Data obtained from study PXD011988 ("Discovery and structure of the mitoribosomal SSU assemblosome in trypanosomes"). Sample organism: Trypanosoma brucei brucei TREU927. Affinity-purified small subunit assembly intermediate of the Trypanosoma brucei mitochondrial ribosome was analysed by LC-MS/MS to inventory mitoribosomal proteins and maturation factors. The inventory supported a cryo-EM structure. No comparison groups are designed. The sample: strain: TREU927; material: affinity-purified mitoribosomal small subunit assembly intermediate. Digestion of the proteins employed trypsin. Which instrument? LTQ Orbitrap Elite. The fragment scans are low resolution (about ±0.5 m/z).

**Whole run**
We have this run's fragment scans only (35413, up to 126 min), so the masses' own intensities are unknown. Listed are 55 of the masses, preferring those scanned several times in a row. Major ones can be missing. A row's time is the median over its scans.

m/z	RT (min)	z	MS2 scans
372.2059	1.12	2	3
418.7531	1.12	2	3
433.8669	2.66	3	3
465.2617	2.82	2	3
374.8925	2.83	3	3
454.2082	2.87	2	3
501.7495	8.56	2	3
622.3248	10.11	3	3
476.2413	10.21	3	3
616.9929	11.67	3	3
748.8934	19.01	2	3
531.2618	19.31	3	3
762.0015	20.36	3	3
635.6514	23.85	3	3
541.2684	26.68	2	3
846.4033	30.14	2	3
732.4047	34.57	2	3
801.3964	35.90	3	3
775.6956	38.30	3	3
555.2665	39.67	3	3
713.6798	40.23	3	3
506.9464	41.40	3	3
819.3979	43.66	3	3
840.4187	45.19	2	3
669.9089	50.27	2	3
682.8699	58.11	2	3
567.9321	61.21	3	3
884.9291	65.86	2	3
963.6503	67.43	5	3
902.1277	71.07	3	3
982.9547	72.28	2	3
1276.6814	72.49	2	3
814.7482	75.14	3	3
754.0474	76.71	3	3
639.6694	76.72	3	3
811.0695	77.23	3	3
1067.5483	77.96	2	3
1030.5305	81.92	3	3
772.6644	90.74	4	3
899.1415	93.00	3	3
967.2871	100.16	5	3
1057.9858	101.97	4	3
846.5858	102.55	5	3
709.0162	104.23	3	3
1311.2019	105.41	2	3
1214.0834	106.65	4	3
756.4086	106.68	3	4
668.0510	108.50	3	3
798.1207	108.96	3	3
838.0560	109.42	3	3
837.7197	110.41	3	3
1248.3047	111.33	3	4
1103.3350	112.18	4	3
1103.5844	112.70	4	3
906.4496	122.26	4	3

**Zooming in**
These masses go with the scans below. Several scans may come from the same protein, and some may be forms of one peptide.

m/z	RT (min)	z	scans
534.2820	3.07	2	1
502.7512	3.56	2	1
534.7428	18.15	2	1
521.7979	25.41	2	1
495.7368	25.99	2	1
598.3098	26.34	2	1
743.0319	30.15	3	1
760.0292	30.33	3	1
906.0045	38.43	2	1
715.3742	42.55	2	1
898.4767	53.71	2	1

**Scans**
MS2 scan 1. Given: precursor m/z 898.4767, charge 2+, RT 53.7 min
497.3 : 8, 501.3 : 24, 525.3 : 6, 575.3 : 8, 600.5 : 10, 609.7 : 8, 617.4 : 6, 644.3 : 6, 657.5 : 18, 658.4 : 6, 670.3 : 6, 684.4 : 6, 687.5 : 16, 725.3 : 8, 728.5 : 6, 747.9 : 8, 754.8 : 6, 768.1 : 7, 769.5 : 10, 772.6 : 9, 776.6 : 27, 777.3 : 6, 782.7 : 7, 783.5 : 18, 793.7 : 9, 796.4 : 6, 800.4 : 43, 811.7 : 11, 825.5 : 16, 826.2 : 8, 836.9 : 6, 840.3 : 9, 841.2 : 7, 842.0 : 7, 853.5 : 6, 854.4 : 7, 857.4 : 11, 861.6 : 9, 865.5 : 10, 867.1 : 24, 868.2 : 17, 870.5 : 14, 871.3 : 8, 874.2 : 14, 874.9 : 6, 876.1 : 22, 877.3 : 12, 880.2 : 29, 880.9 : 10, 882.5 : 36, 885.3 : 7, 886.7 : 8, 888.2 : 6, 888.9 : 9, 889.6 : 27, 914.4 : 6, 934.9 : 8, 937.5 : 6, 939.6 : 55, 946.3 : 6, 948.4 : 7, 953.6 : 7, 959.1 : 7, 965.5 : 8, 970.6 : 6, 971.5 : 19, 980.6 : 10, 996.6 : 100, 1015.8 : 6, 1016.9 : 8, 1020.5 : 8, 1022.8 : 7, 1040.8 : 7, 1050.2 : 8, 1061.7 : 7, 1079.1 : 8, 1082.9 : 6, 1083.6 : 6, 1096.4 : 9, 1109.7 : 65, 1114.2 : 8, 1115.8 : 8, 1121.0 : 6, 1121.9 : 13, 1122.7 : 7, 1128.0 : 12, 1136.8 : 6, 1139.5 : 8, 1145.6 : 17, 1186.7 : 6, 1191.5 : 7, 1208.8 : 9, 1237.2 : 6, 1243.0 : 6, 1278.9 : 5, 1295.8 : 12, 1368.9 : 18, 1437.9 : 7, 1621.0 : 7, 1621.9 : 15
Fragment assignments:
- 501.3: y5+
- 600.5: y6+ +V
- 657.5: y7+ +G
- 728.5: y8+ +A
- 825.5: y9+ +P
- 882.5: y10+ +G
- 939.6: y11+ +G
- 996.6: y12+ +G
- 1109.7: y13+ +I
- 1208.8: y14+ +V
- 1368.9: y15+ +C(cam)
- 687.5: b6+
- 800.4: b7+ +I
- 857.4: b8+ +G
- 914.4: b9+ +G
- 971.5: b10+ +G
- 1139.5: b12+ +PA
- 1295.8: b14+ +GV
- 1437.9: b16+ +AA
- 1621.9: b18+ +AL
- 865.5: y10-NH3+
- 670.3: b6-NH3+
- 783.5: b7-NH3+
- 953.6: b10-H2O+
- 889.6: prec-H2O++
- 658.4: y7+ 13C
Call: NVDVC(cam)VIGGGPAGVAAALR
Certainty: secure, 99%
Lower-ranked matches: none close

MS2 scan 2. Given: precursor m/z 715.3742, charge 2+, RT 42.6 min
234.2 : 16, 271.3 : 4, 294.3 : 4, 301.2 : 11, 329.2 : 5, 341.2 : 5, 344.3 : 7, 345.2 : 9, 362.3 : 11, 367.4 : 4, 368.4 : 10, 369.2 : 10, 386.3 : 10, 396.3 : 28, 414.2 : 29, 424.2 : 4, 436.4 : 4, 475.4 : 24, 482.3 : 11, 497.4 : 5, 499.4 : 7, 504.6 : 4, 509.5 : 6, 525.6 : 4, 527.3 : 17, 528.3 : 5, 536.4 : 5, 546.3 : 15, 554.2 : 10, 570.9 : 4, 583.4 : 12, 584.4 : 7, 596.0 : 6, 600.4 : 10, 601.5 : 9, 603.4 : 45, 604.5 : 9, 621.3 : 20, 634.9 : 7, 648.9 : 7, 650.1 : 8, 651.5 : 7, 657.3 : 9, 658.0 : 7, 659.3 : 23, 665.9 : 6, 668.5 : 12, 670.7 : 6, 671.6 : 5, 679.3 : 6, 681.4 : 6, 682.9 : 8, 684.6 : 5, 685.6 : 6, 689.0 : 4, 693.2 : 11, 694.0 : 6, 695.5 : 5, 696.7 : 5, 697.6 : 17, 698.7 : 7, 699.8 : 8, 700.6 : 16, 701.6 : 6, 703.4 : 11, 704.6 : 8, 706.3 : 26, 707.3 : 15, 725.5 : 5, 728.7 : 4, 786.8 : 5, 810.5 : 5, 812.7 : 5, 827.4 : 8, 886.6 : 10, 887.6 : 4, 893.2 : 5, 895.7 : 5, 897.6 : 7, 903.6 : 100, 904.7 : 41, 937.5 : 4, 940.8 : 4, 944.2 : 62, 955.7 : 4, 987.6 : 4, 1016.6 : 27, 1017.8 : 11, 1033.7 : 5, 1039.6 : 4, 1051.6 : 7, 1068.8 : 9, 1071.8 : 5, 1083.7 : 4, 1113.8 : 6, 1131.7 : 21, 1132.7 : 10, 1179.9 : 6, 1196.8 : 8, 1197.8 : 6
Fragment assignments:
- 234.2: y2+ +SK
- 362.3: y3+ +Q
- 475.4: y4+ +L
- 546.3: y5+ +A
- 603.4: y6+ +G
- 903.6: y8+ +WN
- 1016.6: y9+ +L
- 1131.7: y10+ +D
- 414.2: b5+
- 527.3: b6+ +L
- 827.4: b8+ +WN
- 1196.8: b12+
- 344.3: y3-H2O+
- 345.2: y3-NH3+
- 396.3: b5-H2O+
- 695.5: b7-H2O+
- 810.5: b8-NH3+
- 937.5: b10-H2O+
- 1051.6: b11-NH3+
- 271.3: a4+
- 386.3: a5+
- 499.4: a6+
- 706.3: prec-H2O++
- 604.5: y6+ 13C
- 904.7: y8+ 13C
- 1017.8: y9+ 13C
- 1132.7: y10+ 13C
- 1197.8: b12+ 13C
Call: IGGADLWNGALQSK
Certainty: secure, 99%
Lower-ranked matches: none close

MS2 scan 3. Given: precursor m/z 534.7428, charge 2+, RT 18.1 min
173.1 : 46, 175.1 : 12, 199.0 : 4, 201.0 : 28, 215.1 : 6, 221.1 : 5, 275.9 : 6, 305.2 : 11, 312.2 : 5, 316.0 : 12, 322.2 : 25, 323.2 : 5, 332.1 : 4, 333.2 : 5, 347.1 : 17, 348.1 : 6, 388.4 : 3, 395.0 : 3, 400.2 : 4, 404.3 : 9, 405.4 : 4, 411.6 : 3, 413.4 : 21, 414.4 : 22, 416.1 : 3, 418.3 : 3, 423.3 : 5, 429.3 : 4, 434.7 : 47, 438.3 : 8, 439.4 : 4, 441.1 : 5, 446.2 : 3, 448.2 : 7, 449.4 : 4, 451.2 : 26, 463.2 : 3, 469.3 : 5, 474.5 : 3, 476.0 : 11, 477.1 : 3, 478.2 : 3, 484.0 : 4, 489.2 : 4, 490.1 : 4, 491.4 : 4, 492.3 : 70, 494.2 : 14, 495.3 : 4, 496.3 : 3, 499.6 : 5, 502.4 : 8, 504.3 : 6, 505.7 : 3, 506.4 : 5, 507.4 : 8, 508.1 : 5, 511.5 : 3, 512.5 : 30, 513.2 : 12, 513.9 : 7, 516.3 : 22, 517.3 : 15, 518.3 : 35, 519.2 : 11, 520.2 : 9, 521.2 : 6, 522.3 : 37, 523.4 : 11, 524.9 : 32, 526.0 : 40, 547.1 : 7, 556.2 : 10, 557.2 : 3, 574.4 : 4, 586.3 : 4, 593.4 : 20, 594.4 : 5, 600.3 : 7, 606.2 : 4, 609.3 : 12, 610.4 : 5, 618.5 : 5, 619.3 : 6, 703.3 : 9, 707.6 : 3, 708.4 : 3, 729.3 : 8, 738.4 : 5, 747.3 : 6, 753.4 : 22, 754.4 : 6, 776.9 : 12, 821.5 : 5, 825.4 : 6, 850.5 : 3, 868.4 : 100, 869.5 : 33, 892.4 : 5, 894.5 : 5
Fragment assignments:
- 175.1: y1+ +R
- 322.2: y2+ +F
- 451.2: y3+ +E
- 522.3: y4+ +A
- 593.4: y5+ +A
- 753.4: y6+ +C(cam)
- 868.4: y7+ +D
- 434.7: y7++
- 201.0: b2+ +SI
- 316.0: b3+ +D
- 547.1: b5+ +C(cam)A
- 747.3: b7+ +AE
- 305.2: y2-NH3+
- 504.3: y4-H2O+
- 600.3: b6-H2O+
- 729.3: b7-H2O+
- 173.1: a2+
- 526.0: prec-H2O++
- 523.4: y4+ 13C
- 594.4: y5+ 13C
- 754.4: y6+ 13C
- 869.5: y7+ 13C
Call: SIDC(cam)AAEFR
Certainty: secure, 99%
Lower-ranked matches: none close

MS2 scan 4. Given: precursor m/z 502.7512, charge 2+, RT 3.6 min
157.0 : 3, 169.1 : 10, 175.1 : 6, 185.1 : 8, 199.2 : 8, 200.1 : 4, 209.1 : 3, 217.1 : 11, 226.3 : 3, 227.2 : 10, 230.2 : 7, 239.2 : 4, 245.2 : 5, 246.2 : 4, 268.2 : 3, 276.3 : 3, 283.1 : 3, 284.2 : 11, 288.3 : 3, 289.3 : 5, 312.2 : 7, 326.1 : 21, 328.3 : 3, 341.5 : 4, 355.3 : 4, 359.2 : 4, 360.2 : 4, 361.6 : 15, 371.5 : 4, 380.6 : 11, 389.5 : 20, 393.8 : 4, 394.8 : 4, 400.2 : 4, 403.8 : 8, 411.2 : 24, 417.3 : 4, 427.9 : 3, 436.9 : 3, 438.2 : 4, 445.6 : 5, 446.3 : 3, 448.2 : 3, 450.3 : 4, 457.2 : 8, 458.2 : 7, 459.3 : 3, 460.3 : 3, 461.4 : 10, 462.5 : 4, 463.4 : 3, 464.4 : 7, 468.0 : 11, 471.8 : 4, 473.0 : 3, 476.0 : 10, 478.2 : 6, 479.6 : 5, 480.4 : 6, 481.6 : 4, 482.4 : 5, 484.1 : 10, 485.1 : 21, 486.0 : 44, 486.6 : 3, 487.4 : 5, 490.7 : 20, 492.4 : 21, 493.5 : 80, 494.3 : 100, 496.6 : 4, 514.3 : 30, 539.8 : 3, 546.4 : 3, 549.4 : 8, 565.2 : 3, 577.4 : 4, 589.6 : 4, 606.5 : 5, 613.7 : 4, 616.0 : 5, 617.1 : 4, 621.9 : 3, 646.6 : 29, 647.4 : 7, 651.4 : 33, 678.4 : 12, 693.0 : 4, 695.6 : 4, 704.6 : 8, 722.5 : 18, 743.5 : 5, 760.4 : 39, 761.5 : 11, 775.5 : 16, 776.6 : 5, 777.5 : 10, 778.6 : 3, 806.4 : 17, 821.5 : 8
Fragment assignments:
- 175.1: y1+ +R
- 289.3: y2+ +N
- 360.2: y3+ +A
- 461.4: y4+ +T
- 760.4: y7+ +NGQ
- 245.2: b2+ +LM
- 359.2: b3+ +N
- 227.2: b2-H2O+
- 217.1: a2+
- 493.5: prec-H2O++
- 761.5: y7+ 13C
Call: LMNGQTANR
Certainty: secure, 99%
Lower-ranked matches: none close

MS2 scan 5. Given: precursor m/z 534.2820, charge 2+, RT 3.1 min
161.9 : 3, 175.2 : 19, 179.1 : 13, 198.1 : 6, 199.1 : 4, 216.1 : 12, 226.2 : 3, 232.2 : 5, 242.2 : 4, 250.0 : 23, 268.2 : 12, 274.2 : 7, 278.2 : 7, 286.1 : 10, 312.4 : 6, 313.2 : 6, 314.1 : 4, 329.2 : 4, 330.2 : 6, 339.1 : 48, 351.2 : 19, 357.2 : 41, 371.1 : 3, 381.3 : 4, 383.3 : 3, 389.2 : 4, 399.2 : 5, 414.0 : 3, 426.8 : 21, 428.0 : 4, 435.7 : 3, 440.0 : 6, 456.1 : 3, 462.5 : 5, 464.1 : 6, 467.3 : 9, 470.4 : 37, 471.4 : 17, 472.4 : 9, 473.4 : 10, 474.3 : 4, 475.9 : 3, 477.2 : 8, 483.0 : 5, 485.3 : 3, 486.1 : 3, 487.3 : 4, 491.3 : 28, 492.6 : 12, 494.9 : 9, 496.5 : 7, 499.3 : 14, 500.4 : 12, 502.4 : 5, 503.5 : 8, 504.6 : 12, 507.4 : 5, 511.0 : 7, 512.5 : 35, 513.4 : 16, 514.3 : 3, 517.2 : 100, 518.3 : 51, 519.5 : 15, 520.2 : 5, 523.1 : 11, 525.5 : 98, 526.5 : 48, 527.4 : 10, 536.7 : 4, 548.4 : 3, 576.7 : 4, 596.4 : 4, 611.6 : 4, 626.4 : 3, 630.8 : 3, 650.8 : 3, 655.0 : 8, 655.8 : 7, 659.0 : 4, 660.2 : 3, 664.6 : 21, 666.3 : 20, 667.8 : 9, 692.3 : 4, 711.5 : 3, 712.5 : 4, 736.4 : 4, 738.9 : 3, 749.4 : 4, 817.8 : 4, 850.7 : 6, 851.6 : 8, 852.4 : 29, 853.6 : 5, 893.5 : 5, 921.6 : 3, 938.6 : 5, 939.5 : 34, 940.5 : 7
Fragment assignments: no ion series assigned
Call: unassigned

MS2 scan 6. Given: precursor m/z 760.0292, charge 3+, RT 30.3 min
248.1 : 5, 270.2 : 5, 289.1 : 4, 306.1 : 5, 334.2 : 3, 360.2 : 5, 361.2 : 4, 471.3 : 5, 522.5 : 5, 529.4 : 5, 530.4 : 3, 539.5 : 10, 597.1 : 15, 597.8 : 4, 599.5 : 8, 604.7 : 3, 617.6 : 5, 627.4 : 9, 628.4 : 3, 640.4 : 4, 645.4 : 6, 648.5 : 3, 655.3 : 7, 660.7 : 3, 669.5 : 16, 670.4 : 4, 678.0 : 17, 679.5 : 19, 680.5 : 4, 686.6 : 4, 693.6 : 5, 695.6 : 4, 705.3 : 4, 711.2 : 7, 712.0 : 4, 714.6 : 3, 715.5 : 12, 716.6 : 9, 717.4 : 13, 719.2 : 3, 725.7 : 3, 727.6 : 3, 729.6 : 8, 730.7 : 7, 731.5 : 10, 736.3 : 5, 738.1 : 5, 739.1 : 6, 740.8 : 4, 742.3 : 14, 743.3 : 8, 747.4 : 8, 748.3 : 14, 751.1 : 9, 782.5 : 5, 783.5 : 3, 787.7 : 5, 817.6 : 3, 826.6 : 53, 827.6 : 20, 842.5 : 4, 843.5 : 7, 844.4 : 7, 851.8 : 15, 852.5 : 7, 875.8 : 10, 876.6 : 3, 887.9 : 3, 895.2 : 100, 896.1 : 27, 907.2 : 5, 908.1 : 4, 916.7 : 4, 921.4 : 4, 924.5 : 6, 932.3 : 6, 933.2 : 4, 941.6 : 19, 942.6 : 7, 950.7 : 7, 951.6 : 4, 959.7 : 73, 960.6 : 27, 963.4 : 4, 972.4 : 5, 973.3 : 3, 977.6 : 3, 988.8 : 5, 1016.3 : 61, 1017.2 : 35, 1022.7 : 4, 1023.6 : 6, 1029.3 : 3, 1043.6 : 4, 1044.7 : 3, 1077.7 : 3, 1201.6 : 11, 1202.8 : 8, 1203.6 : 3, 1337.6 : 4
Fragment assignments:
- 529.4: y4+
- 715.5: y6+ +GE
- 844.4: y7+ +E
- 941.6: y8+ +P
- 1201.6: y10+ +PY
- 679.5: y11++ +R
- 826.6: y13++ +MY
- 895.2: y14++ +H
- 597.1: y14+++
- 959.7: y15++ +E
- 1016.3: y16++ +I
- 678.0: y16+++
- 731.5: y17+++ +C(cam)
- 248.1: b2+ +SC(cam)
- 627.4: b5+ +IEH
- 921.4: b7+ +MY
- 539.5: b8++ +R
- 1337.6: b10+ +PY
- 669.5: b10++
- 875.8: b14++
- 628.4: b5+ 13C
- 942.6: y8+ 13C
- 1202.8: y10+ 13C
Call: SC(cam)IEHMYRPYPEGELIQR
Certainty: secure, 99%
Lower-ranked matches: none close

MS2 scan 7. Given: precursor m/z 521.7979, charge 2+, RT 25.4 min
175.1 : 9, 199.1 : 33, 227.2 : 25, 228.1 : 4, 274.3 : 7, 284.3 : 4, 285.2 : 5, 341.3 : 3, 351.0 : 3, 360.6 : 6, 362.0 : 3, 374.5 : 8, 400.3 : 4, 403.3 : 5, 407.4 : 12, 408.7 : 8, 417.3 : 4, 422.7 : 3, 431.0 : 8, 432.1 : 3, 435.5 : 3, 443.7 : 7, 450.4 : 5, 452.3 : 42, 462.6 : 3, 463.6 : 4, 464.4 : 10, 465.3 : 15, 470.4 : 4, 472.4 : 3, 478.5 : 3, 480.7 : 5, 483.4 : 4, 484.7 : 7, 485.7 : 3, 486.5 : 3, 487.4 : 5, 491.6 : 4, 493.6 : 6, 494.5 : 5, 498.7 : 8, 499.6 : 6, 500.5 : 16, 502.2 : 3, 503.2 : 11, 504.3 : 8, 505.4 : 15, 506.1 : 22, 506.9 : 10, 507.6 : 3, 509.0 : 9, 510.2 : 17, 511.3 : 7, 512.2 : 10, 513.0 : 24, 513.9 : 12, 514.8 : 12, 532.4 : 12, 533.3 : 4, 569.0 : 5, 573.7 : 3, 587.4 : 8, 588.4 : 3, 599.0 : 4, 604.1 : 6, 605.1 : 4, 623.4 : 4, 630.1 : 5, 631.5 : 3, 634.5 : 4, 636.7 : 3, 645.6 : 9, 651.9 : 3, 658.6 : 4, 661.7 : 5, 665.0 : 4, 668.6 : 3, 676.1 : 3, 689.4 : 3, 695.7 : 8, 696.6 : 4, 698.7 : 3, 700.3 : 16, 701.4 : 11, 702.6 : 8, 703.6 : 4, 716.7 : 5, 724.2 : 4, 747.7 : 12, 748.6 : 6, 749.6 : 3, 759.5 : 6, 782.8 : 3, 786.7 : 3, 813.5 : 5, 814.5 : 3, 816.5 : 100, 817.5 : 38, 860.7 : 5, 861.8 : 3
Fragment assignments:
- 175.1: y1+ +R
- 274.3: y2+ +V
- 403.3: y3+ +E
- 532.4: y4+ +E
- 645.6: y5+ +I
- 759.5: y7+ +GG
- 816.5: y8+ +G
- 465.3: y9++ +L
- 227.2: b2+ +LL
- 284.3: b3+ +G
- 341.3: b4+ +G
- 199.1: a2+
- 513.0: prec-H2O++
- 533.3: y4+ 13C
- 817.5: y8+ 13C
Call: LLGGGIEEVR
Certainty: secure, 99%
Lower-ranked matches: none close

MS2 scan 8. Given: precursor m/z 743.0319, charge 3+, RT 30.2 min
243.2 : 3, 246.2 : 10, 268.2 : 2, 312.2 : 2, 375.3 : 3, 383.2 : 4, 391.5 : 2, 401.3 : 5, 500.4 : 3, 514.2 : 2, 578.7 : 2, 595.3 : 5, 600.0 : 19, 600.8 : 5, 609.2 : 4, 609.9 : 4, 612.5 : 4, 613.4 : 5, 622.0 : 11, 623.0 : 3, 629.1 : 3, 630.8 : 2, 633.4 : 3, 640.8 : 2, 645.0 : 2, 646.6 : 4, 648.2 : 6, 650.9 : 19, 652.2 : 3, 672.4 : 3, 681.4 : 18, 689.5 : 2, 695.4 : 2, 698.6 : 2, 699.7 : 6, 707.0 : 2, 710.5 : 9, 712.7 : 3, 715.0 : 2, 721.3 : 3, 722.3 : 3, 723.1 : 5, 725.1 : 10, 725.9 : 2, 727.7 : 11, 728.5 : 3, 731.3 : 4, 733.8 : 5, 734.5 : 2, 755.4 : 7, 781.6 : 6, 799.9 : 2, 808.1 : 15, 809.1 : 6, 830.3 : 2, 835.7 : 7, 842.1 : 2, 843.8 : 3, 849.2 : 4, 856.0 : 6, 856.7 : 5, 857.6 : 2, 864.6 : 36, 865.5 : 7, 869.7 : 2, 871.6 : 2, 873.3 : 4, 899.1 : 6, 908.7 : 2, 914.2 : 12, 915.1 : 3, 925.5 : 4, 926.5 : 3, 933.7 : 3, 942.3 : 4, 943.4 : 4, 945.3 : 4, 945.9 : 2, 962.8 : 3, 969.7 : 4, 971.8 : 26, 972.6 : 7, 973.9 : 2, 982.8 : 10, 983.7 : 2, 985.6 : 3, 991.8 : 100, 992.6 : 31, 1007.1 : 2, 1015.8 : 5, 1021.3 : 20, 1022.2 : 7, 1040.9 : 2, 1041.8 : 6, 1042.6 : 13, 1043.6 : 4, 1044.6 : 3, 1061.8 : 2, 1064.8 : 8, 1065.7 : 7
Fragment assignments:
- 246.2: y2+ +VK
- 727.7: y14++
- 808.1: y15++ +C(cam)
- 864.6: y16++ +I
- 914.2: y17++ +V
- 971.8: y18++ +D
- 1021.3: y19++ +V
- 681.4: y19+++
- 1064.8: y20++ +S
- 401.3: b4+
- 500.4: b5+ +V
- 613.4: b6+ +I
- 991.8: b19++
- 622.0: y12-H2O++
Call: VSVDVIC(cam)GHGSFTSPHSVDVK
Certainty: secure, 99%
Lower-ranked matches: none close

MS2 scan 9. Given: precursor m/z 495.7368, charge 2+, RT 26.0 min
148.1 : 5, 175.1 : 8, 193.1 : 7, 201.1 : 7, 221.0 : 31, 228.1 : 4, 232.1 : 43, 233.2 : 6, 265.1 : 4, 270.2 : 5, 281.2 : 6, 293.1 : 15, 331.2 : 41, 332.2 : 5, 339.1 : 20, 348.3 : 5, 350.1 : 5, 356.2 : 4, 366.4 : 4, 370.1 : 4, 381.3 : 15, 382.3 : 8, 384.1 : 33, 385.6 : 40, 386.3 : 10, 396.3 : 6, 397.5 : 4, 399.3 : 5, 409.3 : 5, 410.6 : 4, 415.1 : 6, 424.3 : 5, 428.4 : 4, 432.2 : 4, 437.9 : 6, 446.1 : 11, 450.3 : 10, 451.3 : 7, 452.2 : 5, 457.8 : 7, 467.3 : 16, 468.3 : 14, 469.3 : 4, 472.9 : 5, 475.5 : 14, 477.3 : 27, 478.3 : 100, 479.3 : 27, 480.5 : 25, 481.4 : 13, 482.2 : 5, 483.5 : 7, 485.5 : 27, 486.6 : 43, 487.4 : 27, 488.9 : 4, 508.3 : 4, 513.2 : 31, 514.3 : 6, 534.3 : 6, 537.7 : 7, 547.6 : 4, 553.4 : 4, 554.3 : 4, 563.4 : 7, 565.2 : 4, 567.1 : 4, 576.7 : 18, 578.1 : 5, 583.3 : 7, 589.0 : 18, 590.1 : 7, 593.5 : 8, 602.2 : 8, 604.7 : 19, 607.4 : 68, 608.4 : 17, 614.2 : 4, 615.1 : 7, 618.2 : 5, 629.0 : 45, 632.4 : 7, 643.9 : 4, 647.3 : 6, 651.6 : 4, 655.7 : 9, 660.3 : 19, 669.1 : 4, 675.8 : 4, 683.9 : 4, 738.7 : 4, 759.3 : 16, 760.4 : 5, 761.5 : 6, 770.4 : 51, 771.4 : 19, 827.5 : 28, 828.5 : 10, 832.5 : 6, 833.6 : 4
Fragment assignments:
- 175.1: y1+ +R
- 232.1: y2+ +G
- 331.2: y3+ +V
- 478.3: y4+ +F
- 607.4: y5+ +E
- 770.4: y6+ +Y
- 385.6: y6++
- 827.5: y7+ +G
- 221.0: b2+ +YG
- 384.1: b3+ +Y
- 513.2: b4+ +E
- 660.3: b5+ +F
- 759.3: b6+ +V
- 193.1: a2+
- 356.2: a3+
- 486.6: prec-H2O++
- 479.3: y4+ 13C
- 514.3: b4+ 13C
- 608.4: y5+ 13C
- 760.4: b6+ 13C
- 771.4: y6+ 13C
- 828.5: y7+ 13C
Call: YGYEFVGR
Certainty: secure, 99%
Lower-ranked matches: none close

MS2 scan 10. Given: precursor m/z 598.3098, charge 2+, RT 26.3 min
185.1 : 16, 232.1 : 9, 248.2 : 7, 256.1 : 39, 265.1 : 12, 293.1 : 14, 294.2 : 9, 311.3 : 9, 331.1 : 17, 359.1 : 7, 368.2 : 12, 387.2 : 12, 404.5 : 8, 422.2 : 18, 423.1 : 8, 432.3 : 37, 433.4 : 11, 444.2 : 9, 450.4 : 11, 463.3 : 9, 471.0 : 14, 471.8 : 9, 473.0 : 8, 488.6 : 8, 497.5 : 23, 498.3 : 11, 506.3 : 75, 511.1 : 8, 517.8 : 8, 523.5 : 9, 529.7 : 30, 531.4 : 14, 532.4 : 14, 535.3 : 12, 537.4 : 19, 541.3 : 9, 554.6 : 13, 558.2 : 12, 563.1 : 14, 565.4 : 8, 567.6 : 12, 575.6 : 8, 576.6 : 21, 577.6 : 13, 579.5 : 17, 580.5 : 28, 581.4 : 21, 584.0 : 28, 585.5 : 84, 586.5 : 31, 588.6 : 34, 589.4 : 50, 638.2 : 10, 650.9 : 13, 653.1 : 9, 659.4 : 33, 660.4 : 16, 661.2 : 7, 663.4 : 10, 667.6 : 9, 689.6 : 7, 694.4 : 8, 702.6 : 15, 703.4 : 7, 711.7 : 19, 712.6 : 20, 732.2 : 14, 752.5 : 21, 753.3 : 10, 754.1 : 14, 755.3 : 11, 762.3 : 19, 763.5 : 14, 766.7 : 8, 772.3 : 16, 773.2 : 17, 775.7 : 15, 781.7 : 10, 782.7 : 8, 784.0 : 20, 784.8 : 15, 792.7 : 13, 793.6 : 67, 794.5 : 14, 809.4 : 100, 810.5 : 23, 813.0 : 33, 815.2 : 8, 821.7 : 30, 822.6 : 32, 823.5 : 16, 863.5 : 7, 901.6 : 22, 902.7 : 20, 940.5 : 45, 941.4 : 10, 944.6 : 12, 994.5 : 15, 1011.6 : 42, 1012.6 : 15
Fragment assignments:
- 450.4: y4+
- 537.4: y5+ +S
- 752.5: y7+ +NT
- 809.4: y8+ +G
- 940.5: y9+ +M
- 471.0: y9++
- 1011.6: y10+ +A
- 506.3: y10++
- 185.1: b2+ +AL
- 256.1: b3+ +A
- 387.2: b4+ +M
- 444.2: b5+ +G
- 659.4: b7+ +NT
- 432.3: y4-H2O+
- 994.5: y10-NH3+
- 589.4: prec-H2O++
- 433.4: y4-H2O+ 13C
- 660.4: b7+ 13C
- 753.3: y7+ 13C
- 810.5: y8+ 13C
- 941.4: y9+ 13C
- 1012.6: y10+ 13C
Call: ALAMGNTSGFVK
Certainty: secure, 99%
Lower-ranked matches: none close

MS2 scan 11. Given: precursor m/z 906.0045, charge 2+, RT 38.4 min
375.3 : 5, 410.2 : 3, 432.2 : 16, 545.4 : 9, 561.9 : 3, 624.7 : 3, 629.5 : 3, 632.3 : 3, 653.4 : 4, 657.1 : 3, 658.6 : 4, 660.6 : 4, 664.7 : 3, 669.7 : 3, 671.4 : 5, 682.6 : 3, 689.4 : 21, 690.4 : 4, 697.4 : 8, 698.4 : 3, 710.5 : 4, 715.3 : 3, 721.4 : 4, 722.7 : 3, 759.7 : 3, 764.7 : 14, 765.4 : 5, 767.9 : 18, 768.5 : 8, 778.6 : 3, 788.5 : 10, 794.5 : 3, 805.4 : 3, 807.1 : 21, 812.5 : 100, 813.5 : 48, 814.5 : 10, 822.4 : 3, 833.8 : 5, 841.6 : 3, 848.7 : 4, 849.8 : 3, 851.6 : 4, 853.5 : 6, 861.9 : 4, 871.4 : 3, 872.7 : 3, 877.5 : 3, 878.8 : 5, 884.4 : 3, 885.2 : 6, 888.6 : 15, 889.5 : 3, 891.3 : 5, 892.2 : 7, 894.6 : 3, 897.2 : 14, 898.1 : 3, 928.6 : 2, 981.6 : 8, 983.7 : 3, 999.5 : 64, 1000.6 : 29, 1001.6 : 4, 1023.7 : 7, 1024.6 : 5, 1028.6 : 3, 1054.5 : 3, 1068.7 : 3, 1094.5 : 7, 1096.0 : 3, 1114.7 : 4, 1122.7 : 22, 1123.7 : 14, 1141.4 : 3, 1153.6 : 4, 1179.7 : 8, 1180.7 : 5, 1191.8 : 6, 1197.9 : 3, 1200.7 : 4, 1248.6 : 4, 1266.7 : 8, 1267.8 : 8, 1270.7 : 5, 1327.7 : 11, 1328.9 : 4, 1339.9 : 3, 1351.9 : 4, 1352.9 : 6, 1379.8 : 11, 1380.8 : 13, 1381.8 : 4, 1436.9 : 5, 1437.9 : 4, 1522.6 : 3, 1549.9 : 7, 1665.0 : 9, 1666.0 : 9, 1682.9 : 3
Fragment assignments:
- 375.3: y3+ +LDK
- 432.2: y4+ +G
- 545.4: y5+ +I
- 689.4: y7+ +GS
- 788.5: y8+ +V
- 999.5: y10+ +PN
- 1114.7: y11+ +D
- 1270.7: y12+ +R
- 1327.7: y13+ +G
- 764.7: y15++ +SI
- 697.4: b7+
- 812.5: b8+ +D
- 1023.7: b10+ +PN
- 1122.7: b11+ +V
- 1179.7: b12+ +G
- 1266.7: b13+ +S
- 1379.8: b14+ +I
- 1436.9: b15+ +G
- 1549.9: b16+ +L
- 1665.0: b17+ +D
- 671.4: y7-H2O+
- 981.6: y10-H2O+
- 794.5: b8-H2O+
- 1248.6: b13-H2O+
- 897.2: prec-H2O++
- 690.4: y7+ 13C
- 698.4: b7+ 13C
- 813.5: b8+ 13C
- 1000.6: y10+ 13C
- 1024.6: b10+ 13C
- 1123.7: b11+ 13C
- 1180.7: b12+ 13C
- 1328.9: y13+ 13C
- 1437.9: b15+ 13C
- 1666.0: b17+ 13C
Call: ALVSIGRDPNVGSIGLDK
Certainty: secure, 99%
Lower-ranked matches: none close

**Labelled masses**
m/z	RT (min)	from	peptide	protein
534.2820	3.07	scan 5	no label	-
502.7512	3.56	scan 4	LMNGQTANR	Tb03.26J7.650
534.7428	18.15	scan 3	SIDC(cam)AAEFR	Tb03.26J7.650
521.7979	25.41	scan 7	LLGGGIEEVR	Tb03.26J7.650
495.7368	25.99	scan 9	YGYEFVGR	Tb03.26J7.650
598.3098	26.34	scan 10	ALAMGNTSGFVK	Tb03.26J7.650
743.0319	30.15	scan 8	VSVDVIC(cam)GHGSFTSPHSVDVK	Tb03.26J7.650
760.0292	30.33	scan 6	SC(cam)IEHMYRPYPEGELIQR	Tb03.26J7.650
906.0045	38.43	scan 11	ALVSIGRDPNVGSIGLDK	Tb03.26J7.650
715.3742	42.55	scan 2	IGGADLWNGALQSK	Tb03.26J7.650
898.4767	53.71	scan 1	NVDVC(cam)VIGGGPAGVAAALR	Tb03.26J7.650

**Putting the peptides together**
- Scans 1, 2, 3, 4, 6, 7, 8, 9, 10 and 11: 10 peptides of Dihydrolipoamide dehydrogenase, putative (Tb03.26J7.650, Q580K3). These scans cover residues 12-30, 46-59, 70-78, 97-105, 116-146, 278-295, 341-358 and 394-413 of its 505 residues.